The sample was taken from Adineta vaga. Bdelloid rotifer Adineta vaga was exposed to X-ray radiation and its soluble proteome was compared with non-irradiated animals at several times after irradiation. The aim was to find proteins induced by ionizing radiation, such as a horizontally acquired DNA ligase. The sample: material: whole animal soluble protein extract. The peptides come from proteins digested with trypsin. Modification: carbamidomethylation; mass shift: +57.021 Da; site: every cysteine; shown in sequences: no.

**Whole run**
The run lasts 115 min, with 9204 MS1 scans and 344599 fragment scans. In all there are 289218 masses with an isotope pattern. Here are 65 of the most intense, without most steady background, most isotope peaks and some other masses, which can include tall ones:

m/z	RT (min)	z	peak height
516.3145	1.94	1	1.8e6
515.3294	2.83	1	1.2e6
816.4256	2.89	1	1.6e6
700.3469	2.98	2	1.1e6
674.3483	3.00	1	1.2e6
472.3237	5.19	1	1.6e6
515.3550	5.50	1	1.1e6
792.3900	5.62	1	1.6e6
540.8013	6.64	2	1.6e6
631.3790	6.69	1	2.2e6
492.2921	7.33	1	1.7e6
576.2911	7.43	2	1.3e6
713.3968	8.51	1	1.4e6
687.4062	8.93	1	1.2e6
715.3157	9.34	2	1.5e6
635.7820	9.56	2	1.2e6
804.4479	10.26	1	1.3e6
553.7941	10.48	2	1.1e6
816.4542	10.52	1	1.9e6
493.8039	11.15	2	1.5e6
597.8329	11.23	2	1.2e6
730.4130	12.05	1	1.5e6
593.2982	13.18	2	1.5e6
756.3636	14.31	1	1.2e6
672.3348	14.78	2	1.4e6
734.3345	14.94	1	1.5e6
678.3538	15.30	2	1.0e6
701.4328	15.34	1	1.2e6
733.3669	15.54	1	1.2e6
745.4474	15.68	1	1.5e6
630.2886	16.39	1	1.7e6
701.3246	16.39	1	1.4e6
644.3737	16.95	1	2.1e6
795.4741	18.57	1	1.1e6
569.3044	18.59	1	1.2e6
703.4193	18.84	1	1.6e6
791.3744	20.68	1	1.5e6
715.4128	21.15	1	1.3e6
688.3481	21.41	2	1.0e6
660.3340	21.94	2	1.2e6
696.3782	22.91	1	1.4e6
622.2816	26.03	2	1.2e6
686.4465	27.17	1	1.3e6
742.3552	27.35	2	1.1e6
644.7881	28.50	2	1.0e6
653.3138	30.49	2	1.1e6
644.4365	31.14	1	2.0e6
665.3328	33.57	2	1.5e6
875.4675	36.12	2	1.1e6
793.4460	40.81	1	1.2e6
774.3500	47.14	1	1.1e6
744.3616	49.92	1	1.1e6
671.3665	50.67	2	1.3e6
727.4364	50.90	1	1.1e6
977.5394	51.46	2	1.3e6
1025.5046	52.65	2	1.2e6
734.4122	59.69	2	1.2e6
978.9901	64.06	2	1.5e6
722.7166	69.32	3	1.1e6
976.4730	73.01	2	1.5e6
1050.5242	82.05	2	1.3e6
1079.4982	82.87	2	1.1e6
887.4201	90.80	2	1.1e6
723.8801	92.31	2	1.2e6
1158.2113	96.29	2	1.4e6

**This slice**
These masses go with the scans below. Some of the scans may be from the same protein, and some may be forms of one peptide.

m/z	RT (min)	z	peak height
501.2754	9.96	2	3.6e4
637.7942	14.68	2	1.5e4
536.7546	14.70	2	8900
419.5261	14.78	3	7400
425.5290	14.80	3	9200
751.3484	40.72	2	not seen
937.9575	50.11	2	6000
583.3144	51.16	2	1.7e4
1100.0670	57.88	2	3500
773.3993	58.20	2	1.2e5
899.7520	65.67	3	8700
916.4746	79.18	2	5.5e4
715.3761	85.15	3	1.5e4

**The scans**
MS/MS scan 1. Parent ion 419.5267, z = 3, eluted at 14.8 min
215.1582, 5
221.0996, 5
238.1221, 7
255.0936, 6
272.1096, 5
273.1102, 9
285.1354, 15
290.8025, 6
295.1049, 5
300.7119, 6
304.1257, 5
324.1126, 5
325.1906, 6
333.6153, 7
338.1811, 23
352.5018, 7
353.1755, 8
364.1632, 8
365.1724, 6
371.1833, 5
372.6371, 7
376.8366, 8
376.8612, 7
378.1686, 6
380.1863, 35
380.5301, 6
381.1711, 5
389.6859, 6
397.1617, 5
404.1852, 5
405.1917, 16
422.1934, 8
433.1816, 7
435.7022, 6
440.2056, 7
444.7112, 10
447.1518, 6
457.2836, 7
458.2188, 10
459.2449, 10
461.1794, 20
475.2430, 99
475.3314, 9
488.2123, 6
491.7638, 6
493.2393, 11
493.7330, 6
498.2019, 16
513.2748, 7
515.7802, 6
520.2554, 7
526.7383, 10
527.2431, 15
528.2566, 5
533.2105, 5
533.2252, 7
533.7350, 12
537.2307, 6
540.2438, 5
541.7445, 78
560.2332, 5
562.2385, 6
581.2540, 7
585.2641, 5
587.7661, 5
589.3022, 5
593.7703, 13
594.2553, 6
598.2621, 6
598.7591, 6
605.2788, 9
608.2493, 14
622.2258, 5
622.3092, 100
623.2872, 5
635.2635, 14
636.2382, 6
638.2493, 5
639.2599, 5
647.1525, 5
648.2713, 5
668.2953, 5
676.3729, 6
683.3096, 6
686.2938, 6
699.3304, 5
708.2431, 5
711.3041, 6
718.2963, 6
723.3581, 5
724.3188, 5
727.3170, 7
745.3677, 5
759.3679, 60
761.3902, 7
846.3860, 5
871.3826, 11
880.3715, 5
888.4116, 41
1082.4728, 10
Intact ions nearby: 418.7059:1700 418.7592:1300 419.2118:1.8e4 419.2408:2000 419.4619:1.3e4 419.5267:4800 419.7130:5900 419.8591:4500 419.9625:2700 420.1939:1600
Marked peaks:
y2	338.1811
y3	475.2430
y3^2	238.1221
y4	622.3092
y5	759.3679
y5^2	380.1863
y6	888.4116
y6^2	444.7112
y7^2	493.2393
b3	272.1096
b5	498.2019
b6	635.2635
b9	1082.4728
y3-NH3	458.2188
y4-NH3	605.2788
y6-NH3	871.3826
y6-H2O^2	435.7022
int(HF)	285.1354
int(PEH)	364.1632
int(HFH)	422.1934
int(S(-18.01)PEH)	433.1816
Proposed peptides:
1. AMS(-18.01)PEHFHYR (confidence 0.85)
Protein: Ig-like domain-containing protein (EDS130_LOCUS21841, A0A813P7H8, Adineta ricciae)

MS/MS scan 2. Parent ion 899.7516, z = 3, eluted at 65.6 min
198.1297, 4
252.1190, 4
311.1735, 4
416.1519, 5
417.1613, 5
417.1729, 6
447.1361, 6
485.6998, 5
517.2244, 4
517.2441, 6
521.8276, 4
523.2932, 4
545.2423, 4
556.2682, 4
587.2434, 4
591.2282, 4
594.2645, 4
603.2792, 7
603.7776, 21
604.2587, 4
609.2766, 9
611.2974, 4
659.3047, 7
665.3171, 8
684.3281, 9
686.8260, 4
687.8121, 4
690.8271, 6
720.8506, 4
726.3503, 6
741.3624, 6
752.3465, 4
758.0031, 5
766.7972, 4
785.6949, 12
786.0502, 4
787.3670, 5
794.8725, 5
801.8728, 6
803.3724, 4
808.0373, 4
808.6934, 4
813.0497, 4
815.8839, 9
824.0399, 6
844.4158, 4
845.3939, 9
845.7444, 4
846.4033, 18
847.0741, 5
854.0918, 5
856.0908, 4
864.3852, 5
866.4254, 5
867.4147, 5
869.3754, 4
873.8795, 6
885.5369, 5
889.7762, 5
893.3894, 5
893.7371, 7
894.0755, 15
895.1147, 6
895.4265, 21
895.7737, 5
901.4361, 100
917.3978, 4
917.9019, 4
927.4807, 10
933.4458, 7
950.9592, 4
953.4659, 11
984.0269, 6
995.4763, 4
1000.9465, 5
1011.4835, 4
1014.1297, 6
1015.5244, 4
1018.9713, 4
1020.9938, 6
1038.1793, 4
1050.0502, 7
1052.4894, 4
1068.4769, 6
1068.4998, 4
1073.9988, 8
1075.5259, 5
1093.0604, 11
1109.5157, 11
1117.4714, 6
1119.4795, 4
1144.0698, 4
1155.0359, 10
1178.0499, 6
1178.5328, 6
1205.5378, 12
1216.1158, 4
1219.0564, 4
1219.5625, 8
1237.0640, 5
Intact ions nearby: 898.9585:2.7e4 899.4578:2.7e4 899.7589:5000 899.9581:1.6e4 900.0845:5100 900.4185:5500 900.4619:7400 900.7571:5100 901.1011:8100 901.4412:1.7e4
Marked peaks:
y5	611.2974
y8	866.4254
y9	953.4659
y10	1068.4769
y11	1205.5378
y11^2	603.2792
y13^2	741.3624
y18^2	1052.4894
y19^2	1109.5157
y20^2	1178.0499
y20^3	785.6949
y21^3	824.0399
b5	594.2645
b8^2	485.6998
b9	1117.4714
b11^2	665.3171
y7-NH3	752.3465
b14-NH3^2	864.3852
prec-H2O^3	893.7371
prec-NH3^3	894.0755
Proposed peptides:
1. NIDHNDFNFVLYHDSPASTTFDK (confidence 0.99)
Protein: Fibronectin type-III domain-containing protein (XAT740_LOCUS37059, A0A815PU94, Adineta ricciae)

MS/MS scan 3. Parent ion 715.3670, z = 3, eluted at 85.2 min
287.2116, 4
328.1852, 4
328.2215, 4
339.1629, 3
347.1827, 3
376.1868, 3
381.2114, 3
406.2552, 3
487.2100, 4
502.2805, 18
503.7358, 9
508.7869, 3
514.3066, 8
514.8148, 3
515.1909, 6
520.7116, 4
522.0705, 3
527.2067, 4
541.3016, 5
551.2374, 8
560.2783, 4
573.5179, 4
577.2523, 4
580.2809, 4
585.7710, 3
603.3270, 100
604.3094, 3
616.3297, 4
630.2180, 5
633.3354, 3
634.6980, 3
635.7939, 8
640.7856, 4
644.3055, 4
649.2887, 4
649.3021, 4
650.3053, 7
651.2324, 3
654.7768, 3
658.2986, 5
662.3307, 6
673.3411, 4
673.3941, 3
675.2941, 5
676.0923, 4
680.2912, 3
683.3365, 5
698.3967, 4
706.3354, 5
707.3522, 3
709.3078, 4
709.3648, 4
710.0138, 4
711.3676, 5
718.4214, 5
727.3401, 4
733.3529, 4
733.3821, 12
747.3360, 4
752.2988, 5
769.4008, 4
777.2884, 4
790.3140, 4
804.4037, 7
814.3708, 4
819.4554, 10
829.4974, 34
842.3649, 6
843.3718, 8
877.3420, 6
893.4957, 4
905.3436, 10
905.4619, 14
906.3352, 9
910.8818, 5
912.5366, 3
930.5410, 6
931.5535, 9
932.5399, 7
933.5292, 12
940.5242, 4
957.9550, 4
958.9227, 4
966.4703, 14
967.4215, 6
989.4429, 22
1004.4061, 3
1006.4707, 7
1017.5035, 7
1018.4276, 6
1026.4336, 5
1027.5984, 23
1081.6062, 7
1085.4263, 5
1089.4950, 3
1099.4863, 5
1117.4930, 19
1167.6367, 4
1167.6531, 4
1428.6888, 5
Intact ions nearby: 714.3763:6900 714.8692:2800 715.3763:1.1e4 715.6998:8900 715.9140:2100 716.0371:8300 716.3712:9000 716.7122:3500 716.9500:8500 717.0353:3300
Marked peaks: no ion series assigned
Proposed peptides: unassigned

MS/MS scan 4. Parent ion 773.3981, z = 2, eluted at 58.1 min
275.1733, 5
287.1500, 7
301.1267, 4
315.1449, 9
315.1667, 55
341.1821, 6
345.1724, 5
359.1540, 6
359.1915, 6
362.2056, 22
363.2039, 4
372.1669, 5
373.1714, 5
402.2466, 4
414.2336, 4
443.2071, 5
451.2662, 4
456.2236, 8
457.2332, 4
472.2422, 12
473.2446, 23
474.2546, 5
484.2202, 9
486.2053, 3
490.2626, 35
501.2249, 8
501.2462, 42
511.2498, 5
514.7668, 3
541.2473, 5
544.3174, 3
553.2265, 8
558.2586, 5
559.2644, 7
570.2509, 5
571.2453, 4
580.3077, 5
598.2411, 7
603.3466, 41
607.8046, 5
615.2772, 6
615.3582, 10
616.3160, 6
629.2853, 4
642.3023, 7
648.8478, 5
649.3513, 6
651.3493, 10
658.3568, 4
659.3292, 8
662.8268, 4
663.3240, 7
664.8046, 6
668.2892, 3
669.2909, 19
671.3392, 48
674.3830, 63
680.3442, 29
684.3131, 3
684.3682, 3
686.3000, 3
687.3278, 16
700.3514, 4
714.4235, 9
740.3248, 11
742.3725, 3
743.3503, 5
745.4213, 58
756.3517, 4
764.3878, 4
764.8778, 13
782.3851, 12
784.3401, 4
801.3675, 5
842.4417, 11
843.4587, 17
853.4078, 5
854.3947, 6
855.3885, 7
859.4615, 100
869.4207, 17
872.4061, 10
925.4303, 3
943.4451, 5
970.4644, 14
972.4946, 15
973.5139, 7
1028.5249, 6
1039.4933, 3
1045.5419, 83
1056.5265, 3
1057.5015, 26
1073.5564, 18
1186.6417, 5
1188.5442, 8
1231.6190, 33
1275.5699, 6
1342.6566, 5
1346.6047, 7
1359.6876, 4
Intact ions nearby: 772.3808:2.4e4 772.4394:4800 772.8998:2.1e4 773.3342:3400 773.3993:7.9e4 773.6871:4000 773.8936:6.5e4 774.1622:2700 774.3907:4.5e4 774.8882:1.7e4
Marked peaks:
y3	275.1733
y4	362.2056
y5	490.2626
y6	603.3466
y7	674.3830
y8	745.4213
y9	859.4615
y10	1045.5419
y11	1231.6190
y11^2	616.3160
y12	1359.6876
y12^2	680.3442
b3	315.1667
b4	501.2462
b5	687.3278
b6	801.3675
b7	872.4061
b8	943.4451
b9	1056.5265
y9-NH3	842.4417
y10-NH3	1028.5249
y10-NH3^2	514.7668
y11-NH3^2	607.8046
y12-NH3	1342.6566
y12-H2O^2	671.3392
b4-NH3	484.2202
b6-NH3	784.3401
b7-H2O	854.3947
b8-H2O	925.4303
b9-NH3	1039.4933
a5	659.3292
prec-H2O^2	764.3878
prec-NH3^2	764.8778
int(QW-CO)	287.1500
int(QW)	315.1449
int(WNA)	372.1669
int(WNAA)	443.2071
int(QWW)	501.2249
Proposed peptides:
1. SVQWWNAALQSGAK (confidence 0.99)
Protein: Ig-like domain-containing protein (EDS130_LOCUS21841, A0A813P7H8, Adineta ricciae)

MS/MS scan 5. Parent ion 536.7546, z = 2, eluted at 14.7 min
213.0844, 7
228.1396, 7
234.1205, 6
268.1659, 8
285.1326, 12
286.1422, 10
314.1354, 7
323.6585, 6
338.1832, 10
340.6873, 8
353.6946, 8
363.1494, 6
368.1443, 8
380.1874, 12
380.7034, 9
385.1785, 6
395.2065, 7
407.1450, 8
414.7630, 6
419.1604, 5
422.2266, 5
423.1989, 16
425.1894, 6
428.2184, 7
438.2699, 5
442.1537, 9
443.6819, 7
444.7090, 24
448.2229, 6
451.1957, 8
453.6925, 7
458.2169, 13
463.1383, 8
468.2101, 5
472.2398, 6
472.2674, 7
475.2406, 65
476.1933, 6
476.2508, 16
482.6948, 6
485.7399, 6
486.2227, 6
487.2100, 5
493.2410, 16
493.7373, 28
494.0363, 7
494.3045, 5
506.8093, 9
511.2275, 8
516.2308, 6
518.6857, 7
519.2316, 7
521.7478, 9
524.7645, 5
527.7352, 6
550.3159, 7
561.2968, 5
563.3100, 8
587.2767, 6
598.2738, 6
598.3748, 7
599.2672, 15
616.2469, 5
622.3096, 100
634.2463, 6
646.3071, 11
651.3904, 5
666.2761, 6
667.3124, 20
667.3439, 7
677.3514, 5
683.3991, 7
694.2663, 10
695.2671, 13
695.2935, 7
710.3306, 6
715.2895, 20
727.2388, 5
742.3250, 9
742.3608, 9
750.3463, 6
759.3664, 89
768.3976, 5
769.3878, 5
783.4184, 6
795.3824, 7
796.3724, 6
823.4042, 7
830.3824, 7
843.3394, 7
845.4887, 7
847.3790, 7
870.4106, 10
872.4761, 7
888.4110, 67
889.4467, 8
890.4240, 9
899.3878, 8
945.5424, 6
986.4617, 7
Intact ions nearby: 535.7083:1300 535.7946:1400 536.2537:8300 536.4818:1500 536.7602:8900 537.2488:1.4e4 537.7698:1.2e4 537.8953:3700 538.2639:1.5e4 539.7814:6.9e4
Relative to scan 1, the neutral mass is about 184.06 Da lighter. Recurring here: scan 1's y2, y3, y4, y5, y5^2, y6, y6^2 and y7^2. Moved by the same mass: that scan's b5 to 314.1354 (b3 here), b6 to 451.1957 (b4 here).
Marked peaks:
y2	338.1832
y3	475.2406
y4	622.3096
y5	759.3664
y5^2	380.1874
y6	888.4110
y6^2	444.7090
y7^2	493.2410
b3	314.1354
b4	451.1957
y3-NH3	458.2169
y6-H2O	870.4106
a3	286.1422
a4	423.1989
int(PEHF)	511.2275
Proposed peptides:
1. SPEHFHYR (confidence 0.99)
Protein: Ig-like domain-containing protein (EDS130_LOCUS21841, A0A813P7H8, Adineta ricciae)

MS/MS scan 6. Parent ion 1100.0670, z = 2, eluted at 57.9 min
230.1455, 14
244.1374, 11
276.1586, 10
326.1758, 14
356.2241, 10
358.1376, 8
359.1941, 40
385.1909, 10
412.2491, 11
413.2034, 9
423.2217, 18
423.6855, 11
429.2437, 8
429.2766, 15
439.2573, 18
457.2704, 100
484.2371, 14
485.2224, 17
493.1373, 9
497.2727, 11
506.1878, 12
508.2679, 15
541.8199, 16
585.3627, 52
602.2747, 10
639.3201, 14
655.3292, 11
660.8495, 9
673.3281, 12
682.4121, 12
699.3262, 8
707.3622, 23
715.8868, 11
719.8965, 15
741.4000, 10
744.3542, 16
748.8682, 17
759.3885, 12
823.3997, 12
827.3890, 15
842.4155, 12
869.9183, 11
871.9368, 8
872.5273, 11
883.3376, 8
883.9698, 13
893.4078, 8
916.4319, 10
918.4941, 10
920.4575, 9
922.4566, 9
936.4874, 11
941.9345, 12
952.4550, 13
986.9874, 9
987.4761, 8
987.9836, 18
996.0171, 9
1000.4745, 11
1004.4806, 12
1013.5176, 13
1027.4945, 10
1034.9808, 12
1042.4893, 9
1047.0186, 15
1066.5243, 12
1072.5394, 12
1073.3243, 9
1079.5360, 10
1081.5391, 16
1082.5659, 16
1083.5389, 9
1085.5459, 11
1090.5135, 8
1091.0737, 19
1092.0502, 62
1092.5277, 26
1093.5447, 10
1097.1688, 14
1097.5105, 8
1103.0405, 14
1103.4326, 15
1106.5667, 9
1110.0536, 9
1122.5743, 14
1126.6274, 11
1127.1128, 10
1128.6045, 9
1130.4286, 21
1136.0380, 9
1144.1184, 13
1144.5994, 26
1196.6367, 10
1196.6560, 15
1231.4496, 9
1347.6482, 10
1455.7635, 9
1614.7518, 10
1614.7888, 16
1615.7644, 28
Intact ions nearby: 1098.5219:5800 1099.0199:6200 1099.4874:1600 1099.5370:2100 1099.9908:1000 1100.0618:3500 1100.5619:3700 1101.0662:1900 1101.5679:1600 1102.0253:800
Marked peaks:
y2	276.1586
y3	423.2217
y5	673.3281
y6	744.3542
y8	916.4319
y15	1614.7518
y16^2	871.9368
y17^2	922.4566
y18^2	986.9874
b3	356.2241
b4	457.2704
b5	585.3627
b6	682.4121
b11	1196.6560
b14	1455.7635
b4-H2O	439.2573
prec-H2O^2	1091.0737
int(ETK)	359.1941
int(PATNL)	497.2727
Proposed peptides:
1. LLETKPATNLDSTAASYFEK (confidence 0.99)
Protein: Fibronectin type-III domain-containing protein (XAT740_LOCUS37059, A0A815PU94, Adineta ricciae)

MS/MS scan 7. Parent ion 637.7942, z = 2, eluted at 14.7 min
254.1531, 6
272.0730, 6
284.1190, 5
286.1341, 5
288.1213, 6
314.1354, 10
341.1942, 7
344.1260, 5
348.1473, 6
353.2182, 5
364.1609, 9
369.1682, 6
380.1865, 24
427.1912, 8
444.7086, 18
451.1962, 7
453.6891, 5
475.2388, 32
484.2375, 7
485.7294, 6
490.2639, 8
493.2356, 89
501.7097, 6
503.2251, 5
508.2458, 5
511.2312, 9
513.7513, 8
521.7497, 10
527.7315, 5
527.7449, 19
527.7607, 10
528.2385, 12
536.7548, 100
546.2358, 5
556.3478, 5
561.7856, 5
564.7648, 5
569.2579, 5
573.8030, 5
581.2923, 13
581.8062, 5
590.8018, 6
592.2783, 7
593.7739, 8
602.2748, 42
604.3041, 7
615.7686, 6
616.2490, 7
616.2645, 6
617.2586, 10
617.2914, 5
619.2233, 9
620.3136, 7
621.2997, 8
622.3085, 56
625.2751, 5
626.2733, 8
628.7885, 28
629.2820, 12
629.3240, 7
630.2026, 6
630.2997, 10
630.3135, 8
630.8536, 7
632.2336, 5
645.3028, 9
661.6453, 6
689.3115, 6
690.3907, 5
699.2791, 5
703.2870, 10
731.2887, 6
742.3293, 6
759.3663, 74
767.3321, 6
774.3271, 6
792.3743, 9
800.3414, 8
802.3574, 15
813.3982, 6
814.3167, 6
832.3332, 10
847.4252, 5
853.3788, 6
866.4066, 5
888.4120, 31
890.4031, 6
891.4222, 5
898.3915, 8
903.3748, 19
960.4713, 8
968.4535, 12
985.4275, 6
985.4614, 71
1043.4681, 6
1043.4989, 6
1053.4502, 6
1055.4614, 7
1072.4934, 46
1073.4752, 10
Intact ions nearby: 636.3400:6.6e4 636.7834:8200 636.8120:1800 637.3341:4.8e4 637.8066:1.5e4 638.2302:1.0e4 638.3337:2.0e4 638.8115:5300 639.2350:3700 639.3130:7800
Against scan 1, this peptide measures about 18.02 Da heavier. Shared peaks include that scan's y3, y4, y5, y5^2, y6, y6^2 and y7^2.
Marked peaks:
y3	475.2388
y4	622.3085
y5	759.3663
y5^2	380.1865
y6	888.4120
y6^2	444.7086
y7	985.4614
y7^2	493.2356
y8	1072.4934
y8^2	536.7548
y9^2	602.2748
b7	800.3414
y8-NH3	1055.4614
y8-H2O^2	527.7449
y8-NH3^2	528.2385
prec-H2O^2	628.7885
prec-NH3^2	629.2820
int(SPE)	314.1354
int(PEH)	364.1609
int(SPEH)	451.1962
int(PEHF)	511.2312
Proposed peptides:
1. AMSPEHFHYR (confidence 0.99)
Protein: Ig-like domain-containing protein (EDS130_LOCUS21841, A0A813P7H8, Adineta ricciae)

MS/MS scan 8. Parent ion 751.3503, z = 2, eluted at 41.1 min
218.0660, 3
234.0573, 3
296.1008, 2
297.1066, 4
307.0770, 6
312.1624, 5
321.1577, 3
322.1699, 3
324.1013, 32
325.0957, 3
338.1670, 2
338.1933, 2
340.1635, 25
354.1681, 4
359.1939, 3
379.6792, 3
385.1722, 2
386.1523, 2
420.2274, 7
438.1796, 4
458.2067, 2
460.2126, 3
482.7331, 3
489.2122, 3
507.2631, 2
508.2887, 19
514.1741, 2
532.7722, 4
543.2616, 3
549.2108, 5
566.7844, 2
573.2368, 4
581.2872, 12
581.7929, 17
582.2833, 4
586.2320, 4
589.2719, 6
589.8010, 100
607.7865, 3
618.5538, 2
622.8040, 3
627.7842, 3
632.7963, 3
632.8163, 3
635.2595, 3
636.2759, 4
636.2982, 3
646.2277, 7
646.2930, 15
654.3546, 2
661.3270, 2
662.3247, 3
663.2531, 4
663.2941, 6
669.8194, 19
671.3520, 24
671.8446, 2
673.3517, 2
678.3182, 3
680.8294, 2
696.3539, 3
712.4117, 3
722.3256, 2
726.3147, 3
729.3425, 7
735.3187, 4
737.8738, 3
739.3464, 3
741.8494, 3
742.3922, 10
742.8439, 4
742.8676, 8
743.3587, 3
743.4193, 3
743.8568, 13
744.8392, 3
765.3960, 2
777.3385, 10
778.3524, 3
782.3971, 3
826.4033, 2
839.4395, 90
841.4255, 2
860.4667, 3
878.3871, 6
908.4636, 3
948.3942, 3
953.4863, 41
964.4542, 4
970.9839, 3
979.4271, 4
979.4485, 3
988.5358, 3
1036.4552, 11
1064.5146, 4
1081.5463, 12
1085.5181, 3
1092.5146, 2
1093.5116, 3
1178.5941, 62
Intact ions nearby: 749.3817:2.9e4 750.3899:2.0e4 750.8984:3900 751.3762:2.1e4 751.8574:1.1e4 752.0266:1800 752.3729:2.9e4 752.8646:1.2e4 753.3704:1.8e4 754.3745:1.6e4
Marked peaks:
y4	508.2887
y5	671.3520
y6	742.3922
y7	839.4395
y7^2	420.2274
y8	953.4863
y9	1081.5463
y10	1178.5941
y10^2	589.8010
y11^2	669.8194
b2	324.1013
b4	549.2108
b5	663.2531
y2-NH3	321.1577
y9-NH3	1064.5146
y10-NH3^2	581.2872
b5-NH3	646.2277
a5	635.2595
prec-NH3^2	742.8439
int(PQN)	340.1635
int(CPQ)	386.1523
y10-NH3^2+i	581.7929
Proposed peptides:
1. YCPQNPAYGLYR (confidence 0.99)
Protein: Ig-like domain-containing protein (EDS130_LOCUS21841, A0A813P7H8, Adineta ricciae)

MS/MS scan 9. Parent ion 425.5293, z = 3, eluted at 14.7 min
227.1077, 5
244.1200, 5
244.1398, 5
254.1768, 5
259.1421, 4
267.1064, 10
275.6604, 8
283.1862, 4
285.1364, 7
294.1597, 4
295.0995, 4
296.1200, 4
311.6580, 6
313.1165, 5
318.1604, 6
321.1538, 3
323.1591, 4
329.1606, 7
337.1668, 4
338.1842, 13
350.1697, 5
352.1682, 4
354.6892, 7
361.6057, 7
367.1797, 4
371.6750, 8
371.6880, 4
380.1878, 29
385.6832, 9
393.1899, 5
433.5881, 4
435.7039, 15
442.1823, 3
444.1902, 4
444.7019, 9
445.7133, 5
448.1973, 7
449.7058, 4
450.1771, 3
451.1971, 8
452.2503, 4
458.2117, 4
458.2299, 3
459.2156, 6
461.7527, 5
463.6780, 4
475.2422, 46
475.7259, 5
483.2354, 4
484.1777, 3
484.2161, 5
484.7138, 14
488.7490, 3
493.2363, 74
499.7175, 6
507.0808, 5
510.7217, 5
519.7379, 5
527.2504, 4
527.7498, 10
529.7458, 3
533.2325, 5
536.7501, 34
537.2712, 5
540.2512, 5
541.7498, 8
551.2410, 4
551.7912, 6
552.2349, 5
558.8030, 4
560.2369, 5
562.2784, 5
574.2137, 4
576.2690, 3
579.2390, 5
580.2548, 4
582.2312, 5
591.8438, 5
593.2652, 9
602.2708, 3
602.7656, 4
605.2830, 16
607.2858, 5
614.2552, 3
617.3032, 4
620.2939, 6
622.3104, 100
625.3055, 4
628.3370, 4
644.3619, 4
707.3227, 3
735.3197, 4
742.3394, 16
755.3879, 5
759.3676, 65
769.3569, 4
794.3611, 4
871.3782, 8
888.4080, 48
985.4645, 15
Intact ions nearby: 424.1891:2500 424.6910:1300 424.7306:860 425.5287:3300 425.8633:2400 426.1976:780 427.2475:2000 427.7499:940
The same neutral mass as scan 7, in a different charge state and at about the same time. The peaks in common include that scan's y4, y5, y5^2, y6, y7, y7^2, y8^2 and y9^2.
Marked peaks:
y2	338.1842
y3	475.2422
y4	622.3104
y4^2	311.6580
y5	759.3676
y5^2	380.1878
y6	888.4080
y7	985.4645
y7^2	493.2363
y7^3	329.1606
y8^2	536.7501
y9^2	602.2708
y2-NH3	321.1538
y3-NH3	458.2117
y4-NH3	605.2830
y5-NH3	742.3394
y5-NH3^2	371.6750
y6-NH3	871.3782
y6-H2O^2	435.7039
y8-H2O^2	527.7498
y9-H2O^2	593.2652
int(EH)	267.1064
int(HF)	285.1364
int(FHY)	448.1973
Proposed peptides:
1. AMSPEHFHYR (confidence 0.99)
Protein: Ig-like domain-containing protein (EDS130_LOCUS21841, A0A813P7H8, Adineta ricciae)

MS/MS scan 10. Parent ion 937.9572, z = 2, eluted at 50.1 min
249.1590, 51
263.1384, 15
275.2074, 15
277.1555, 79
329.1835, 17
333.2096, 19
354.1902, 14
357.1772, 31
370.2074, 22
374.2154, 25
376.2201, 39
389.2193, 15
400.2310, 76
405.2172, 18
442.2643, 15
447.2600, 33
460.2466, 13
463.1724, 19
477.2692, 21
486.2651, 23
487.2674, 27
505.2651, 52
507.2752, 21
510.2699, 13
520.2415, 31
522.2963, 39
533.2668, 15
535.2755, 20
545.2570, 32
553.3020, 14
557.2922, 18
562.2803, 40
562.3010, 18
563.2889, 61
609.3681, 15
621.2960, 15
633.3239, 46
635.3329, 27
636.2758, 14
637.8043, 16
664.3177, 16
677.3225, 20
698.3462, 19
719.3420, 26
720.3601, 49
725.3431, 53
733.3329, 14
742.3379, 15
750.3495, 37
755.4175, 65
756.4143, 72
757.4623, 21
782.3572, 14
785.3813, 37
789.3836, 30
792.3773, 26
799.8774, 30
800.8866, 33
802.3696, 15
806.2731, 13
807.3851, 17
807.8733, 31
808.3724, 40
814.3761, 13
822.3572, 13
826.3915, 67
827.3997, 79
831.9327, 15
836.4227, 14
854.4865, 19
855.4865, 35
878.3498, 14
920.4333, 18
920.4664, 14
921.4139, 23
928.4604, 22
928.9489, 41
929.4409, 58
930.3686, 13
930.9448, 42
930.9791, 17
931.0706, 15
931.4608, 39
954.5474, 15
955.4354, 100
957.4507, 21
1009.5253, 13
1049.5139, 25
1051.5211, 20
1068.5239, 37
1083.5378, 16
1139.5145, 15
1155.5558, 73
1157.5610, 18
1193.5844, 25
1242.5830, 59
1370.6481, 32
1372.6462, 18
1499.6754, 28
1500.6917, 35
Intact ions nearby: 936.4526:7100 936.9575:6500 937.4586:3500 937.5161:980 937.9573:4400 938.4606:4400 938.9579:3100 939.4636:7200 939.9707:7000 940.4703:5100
Marked peaks:
y3	389.2193
y4	486.2651
y6	698.3462
y7	785.3813
y10	1083.5378
b3	370.2074
b4	533.2668
b5	664.3177
b6	792.3773
y11-H2O	1193.5844
y14-H2O^2	808.3724
b12-NH3	1372.6462
prec-H2O^2	928.9489
prec-NH3^2	929.4409
Proposed peptides:
1. LQQYMQGIQSPDPDVR (confidence 0.45)
Protein: E3 ubiquitin-protein ligase (JYZ213_LOCUS18098, A0A814JM42, Adineta steineri), if the peptide is right

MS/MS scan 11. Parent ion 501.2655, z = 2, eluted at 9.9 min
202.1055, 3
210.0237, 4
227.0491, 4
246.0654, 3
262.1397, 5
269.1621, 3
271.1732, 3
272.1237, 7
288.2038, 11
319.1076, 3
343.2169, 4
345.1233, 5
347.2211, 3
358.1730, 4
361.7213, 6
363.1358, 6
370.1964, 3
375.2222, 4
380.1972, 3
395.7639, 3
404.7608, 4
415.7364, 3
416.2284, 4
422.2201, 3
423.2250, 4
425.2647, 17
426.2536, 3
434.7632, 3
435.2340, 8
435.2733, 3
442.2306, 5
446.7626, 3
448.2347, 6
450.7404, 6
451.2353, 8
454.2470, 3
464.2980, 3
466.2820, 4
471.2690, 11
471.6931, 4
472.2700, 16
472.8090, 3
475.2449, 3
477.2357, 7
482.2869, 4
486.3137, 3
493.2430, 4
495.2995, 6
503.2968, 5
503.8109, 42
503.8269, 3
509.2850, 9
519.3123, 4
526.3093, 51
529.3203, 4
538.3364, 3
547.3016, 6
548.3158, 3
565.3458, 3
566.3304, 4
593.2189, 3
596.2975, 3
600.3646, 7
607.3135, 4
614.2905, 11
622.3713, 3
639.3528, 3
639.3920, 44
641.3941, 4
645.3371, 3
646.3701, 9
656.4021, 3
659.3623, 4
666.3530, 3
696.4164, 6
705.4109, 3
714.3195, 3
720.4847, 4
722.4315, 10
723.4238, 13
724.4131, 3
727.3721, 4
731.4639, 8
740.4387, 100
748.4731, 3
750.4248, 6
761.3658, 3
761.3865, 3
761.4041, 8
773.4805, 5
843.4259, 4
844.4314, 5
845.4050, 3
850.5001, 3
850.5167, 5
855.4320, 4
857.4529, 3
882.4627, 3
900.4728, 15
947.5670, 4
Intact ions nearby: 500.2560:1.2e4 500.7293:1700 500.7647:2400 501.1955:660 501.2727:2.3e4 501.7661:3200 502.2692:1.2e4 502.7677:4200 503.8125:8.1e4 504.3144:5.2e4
Marked peaks:
y2	288.2038
y3	425.2647
y4	526.3093
y5	639.3920
y6	740.4387
y7	900.4728
y7^2	450.7404
b3	363.1358
b6	714.3195
y2-NH3	271.1732
y4-NH3	509.2850
y5-NH3	622.3713
y6-H2O	722.4315
y6-NH3	723.4238
y6-H2O^2	361.7213
y7-H2O	882.4627
y7-NH3^2	442.2306
b3-H2O	345.1233
Proposed peptides:
1. TCTITHLR (confidence 0.99)
Protein: Fibronectin type-III domain-containing protein (XAT740_LOCUS37059, A0A815PU94, Adineta ricciae)

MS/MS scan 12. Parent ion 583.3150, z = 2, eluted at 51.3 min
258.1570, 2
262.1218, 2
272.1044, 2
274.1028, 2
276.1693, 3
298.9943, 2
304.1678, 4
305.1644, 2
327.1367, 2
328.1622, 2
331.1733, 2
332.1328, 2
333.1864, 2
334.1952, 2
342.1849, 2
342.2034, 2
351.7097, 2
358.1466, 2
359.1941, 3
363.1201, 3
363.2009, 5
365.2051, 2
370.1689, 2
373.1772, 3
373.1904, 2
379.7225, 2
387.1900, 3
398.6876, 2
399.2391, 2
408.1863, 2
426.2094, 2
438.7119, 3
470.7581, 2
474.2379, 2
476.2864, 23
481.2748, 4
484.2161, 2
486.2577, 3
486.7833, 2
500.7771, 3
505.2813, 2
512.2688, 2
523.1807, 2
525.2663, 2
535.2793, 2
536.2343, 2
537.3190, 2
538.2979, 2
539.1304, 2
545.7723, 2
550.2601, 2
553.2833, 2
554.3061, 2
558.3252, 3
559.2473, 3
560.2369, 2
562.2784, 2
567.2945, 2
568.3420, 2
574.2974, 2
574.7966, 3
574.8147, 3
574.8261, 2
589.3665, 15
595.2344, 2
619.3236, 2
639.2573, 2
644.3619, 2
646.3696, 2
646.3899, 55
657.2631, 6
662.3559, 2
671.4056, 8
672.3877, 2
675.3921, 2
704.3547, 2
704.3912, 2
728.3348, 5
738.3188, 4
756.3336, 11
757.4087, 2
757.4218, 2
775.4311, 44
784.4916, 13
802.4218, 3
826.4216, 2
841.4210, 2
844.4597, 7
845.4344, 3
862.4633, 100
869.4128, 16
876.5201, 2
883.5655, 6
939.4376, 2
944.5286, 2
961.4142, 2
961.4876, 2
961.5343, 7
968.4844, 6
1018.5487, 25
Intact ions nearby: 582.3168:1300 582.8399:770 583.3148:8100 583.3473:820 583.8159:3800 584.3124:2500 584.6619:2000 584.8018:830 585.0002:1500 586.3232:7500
Marked peaks:
y2	276.1693
y3	363.2009
y4	476.2864
y5	589.3665
y6	646.3899
y7	775.4311
y8	862.4633
y9	961.5343
y9^2	481.2748
y10	1018.5487
b3	304.1678
y2-H2O	258.1570
y7-H2O	757.4218
y8-H2O	844.4597
y8-NH3	845.4344
y10-H2O^2	500.7771
b4-H2O	373.1904
b6-H2O	559.2473
prec-NH3^2	574.7966
int(SEG)	274.1028
int(SEGL)	387.1900
Proposed peptides:
1. FGVSEGLLSSR(+14.02) (confidence 0.85)
Protein: Fibronectin type-III domain-containing protein (XAT740_LOCUS37059, A0A815PU94, Adineta ricciae)

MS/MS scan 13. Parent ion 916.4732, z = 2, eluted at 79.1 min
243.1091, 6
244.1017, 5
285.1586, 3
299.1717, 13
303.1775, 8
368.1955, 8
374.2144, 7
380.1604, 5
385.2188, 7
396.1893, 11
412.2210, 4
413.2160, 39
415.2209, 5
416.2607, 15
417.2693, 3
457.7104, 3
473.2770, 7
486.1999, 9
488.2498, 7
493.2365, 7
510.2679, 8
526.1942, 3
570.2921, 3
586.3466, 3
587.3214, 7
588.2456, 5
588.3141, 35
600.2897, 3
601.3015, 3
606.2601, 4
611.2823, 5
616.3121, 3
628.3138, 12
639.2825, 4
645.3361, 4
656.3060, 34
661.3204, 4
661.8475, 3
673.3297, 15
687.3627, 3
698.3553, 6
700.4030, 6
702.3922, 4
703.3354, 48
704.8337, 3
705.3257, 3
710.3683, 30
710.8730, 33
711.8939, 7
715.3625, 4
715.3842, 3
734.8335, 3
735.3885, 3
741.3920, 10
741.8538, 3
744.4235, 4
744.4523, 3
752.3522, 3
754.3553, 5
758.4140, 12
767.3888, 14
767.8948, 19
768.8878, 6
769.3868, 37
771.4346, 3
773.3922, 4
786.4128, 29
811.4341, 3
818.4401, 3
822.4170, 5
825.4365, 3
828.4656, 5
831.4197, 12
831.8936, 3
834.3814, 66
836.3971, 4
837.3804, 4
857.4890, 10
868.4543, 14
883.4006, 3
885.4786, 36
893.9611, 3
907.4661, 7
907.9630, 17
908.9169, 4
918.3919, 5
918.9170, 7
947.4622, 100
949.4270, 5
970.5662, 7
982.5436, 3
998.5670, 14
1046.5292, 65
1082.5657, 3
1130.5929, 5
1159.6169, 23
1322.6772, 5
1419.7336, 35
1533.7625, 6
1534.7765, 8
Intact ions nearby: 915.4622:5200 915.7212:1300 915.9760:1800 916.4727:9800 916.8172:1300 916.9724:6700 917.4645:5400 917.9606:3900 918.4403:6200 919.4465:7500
Marked peaks:
y2	303.1775
y3	416.2607
y5	588.3141
y6	703.3354
y7	834.3814
y8	947.4622
y9	1046.5292
y10	1159.6169
y11	1322.6772
y11^2	661.8475
y12	1419.7336
y12^2	710.3683
y13	1533.7625
y13^2	767.3888
y14^2	831.4197
b3	299.1717
b4	413.2160
b5	510.2679
b6	673.3297
b7	786.4128
b8	885.4786
b9	998.5670
y5-H2O	570.2921
y14-H2O^2	822.4170
b4-NH3	396.1893
b5-NH3	493.2365
b6-NH3	656.3060
b7-NH3	769.3868
b8-NH3	868.4543
a4	385.2188
a6	645.3361
a7	758.4140
a8	857.4890
a9	970.5662
prec-H2O^2	907.4661
prec-NH3^2	907.9630
int(QN)	243.1091
int(PYLV)	473.2770
int(NPYL)	488.2498
y12^2+i	710.8730
y13^2+i	767.8948
y13+i	1534.7765
Proposed peptides:
1. GLQNPYLVLMDGDIQR (confidence 0.99)
Protein: Ig-like domain-containing protein (EDS130_LOCUS21841, A0A813P7H8, Adineta ricciae)

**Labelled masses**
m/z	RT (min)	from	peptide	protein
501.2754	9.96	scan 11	TCTITHLR	Fibronectin type-III domain-containing protein (A0A815PU94)
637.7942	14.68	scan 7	AMSPEHFHYR	Ig-like domain-containing protein (A0A813P7H8)
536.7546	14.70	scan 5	SPEHFHYR	Ig-like domain-containing protein (A0A813P7H8)
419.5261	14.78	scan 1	AMS(-18.01)PEHFHYR	Ig-like domain-containing protein (A0A813P7H8)
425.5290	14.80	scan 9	AMSPEHFHYR	Ig-like domain-containing protein (A0A813P7H8)
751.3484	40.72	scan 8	YCPQNPAYGLYR	Ig-like domain-containing protein (A0A813P7H8)
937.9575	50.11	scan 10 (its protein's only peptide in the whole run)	LQQYMQGIQSPDPDVR (only a guess)	E3 ubiquitin-protein ligase (A0A814JM42), if the peptide is right (rests on one peptide)
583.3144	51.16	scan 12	FGVSEGLLSSR(+14.02)	Fibronectin type-III domain-containing protein (A0A815PU94)
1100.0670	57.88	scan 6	LLETKPATNLDSTAASYFEK	Fibronectin type-III domain-containing protein (A0A815PU94)
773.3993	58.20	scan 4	SVQWWNAALQSGAK	Ig-like domain-containing protein (A0A813P7H8)
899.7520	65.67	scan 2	NIDHNDFNFVLYHDSPASTTFDK	Fibronectin type-III domain-containing protein (A0A815PU94)
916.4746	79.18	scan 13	GLQNPYLVLMDGDIQR	Ig-like domain-containing protein (A0A813P7H8)
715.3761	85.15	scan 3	unknown	-

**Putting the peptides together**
- Scans 1, 4, 5, 7, 8, 9 and 13: 5 peptides of Ig-like domain-containing protein (EDS130_LOCUS21841, A0A813P7H8, Adineta ricciae). These scans cover residues 56-65, 133-144, 228-243 and 279-292 of its 389 residues.
- Scans 2, 6, 11 and 12: 4 peptides of Fibronectin type-III domain-containing protein (XAT740_LOCUS37059, A0A815PU94, Adineta ricciae). These scans cover residues 179-186, 301-311 and 317-359 of its 374 residues.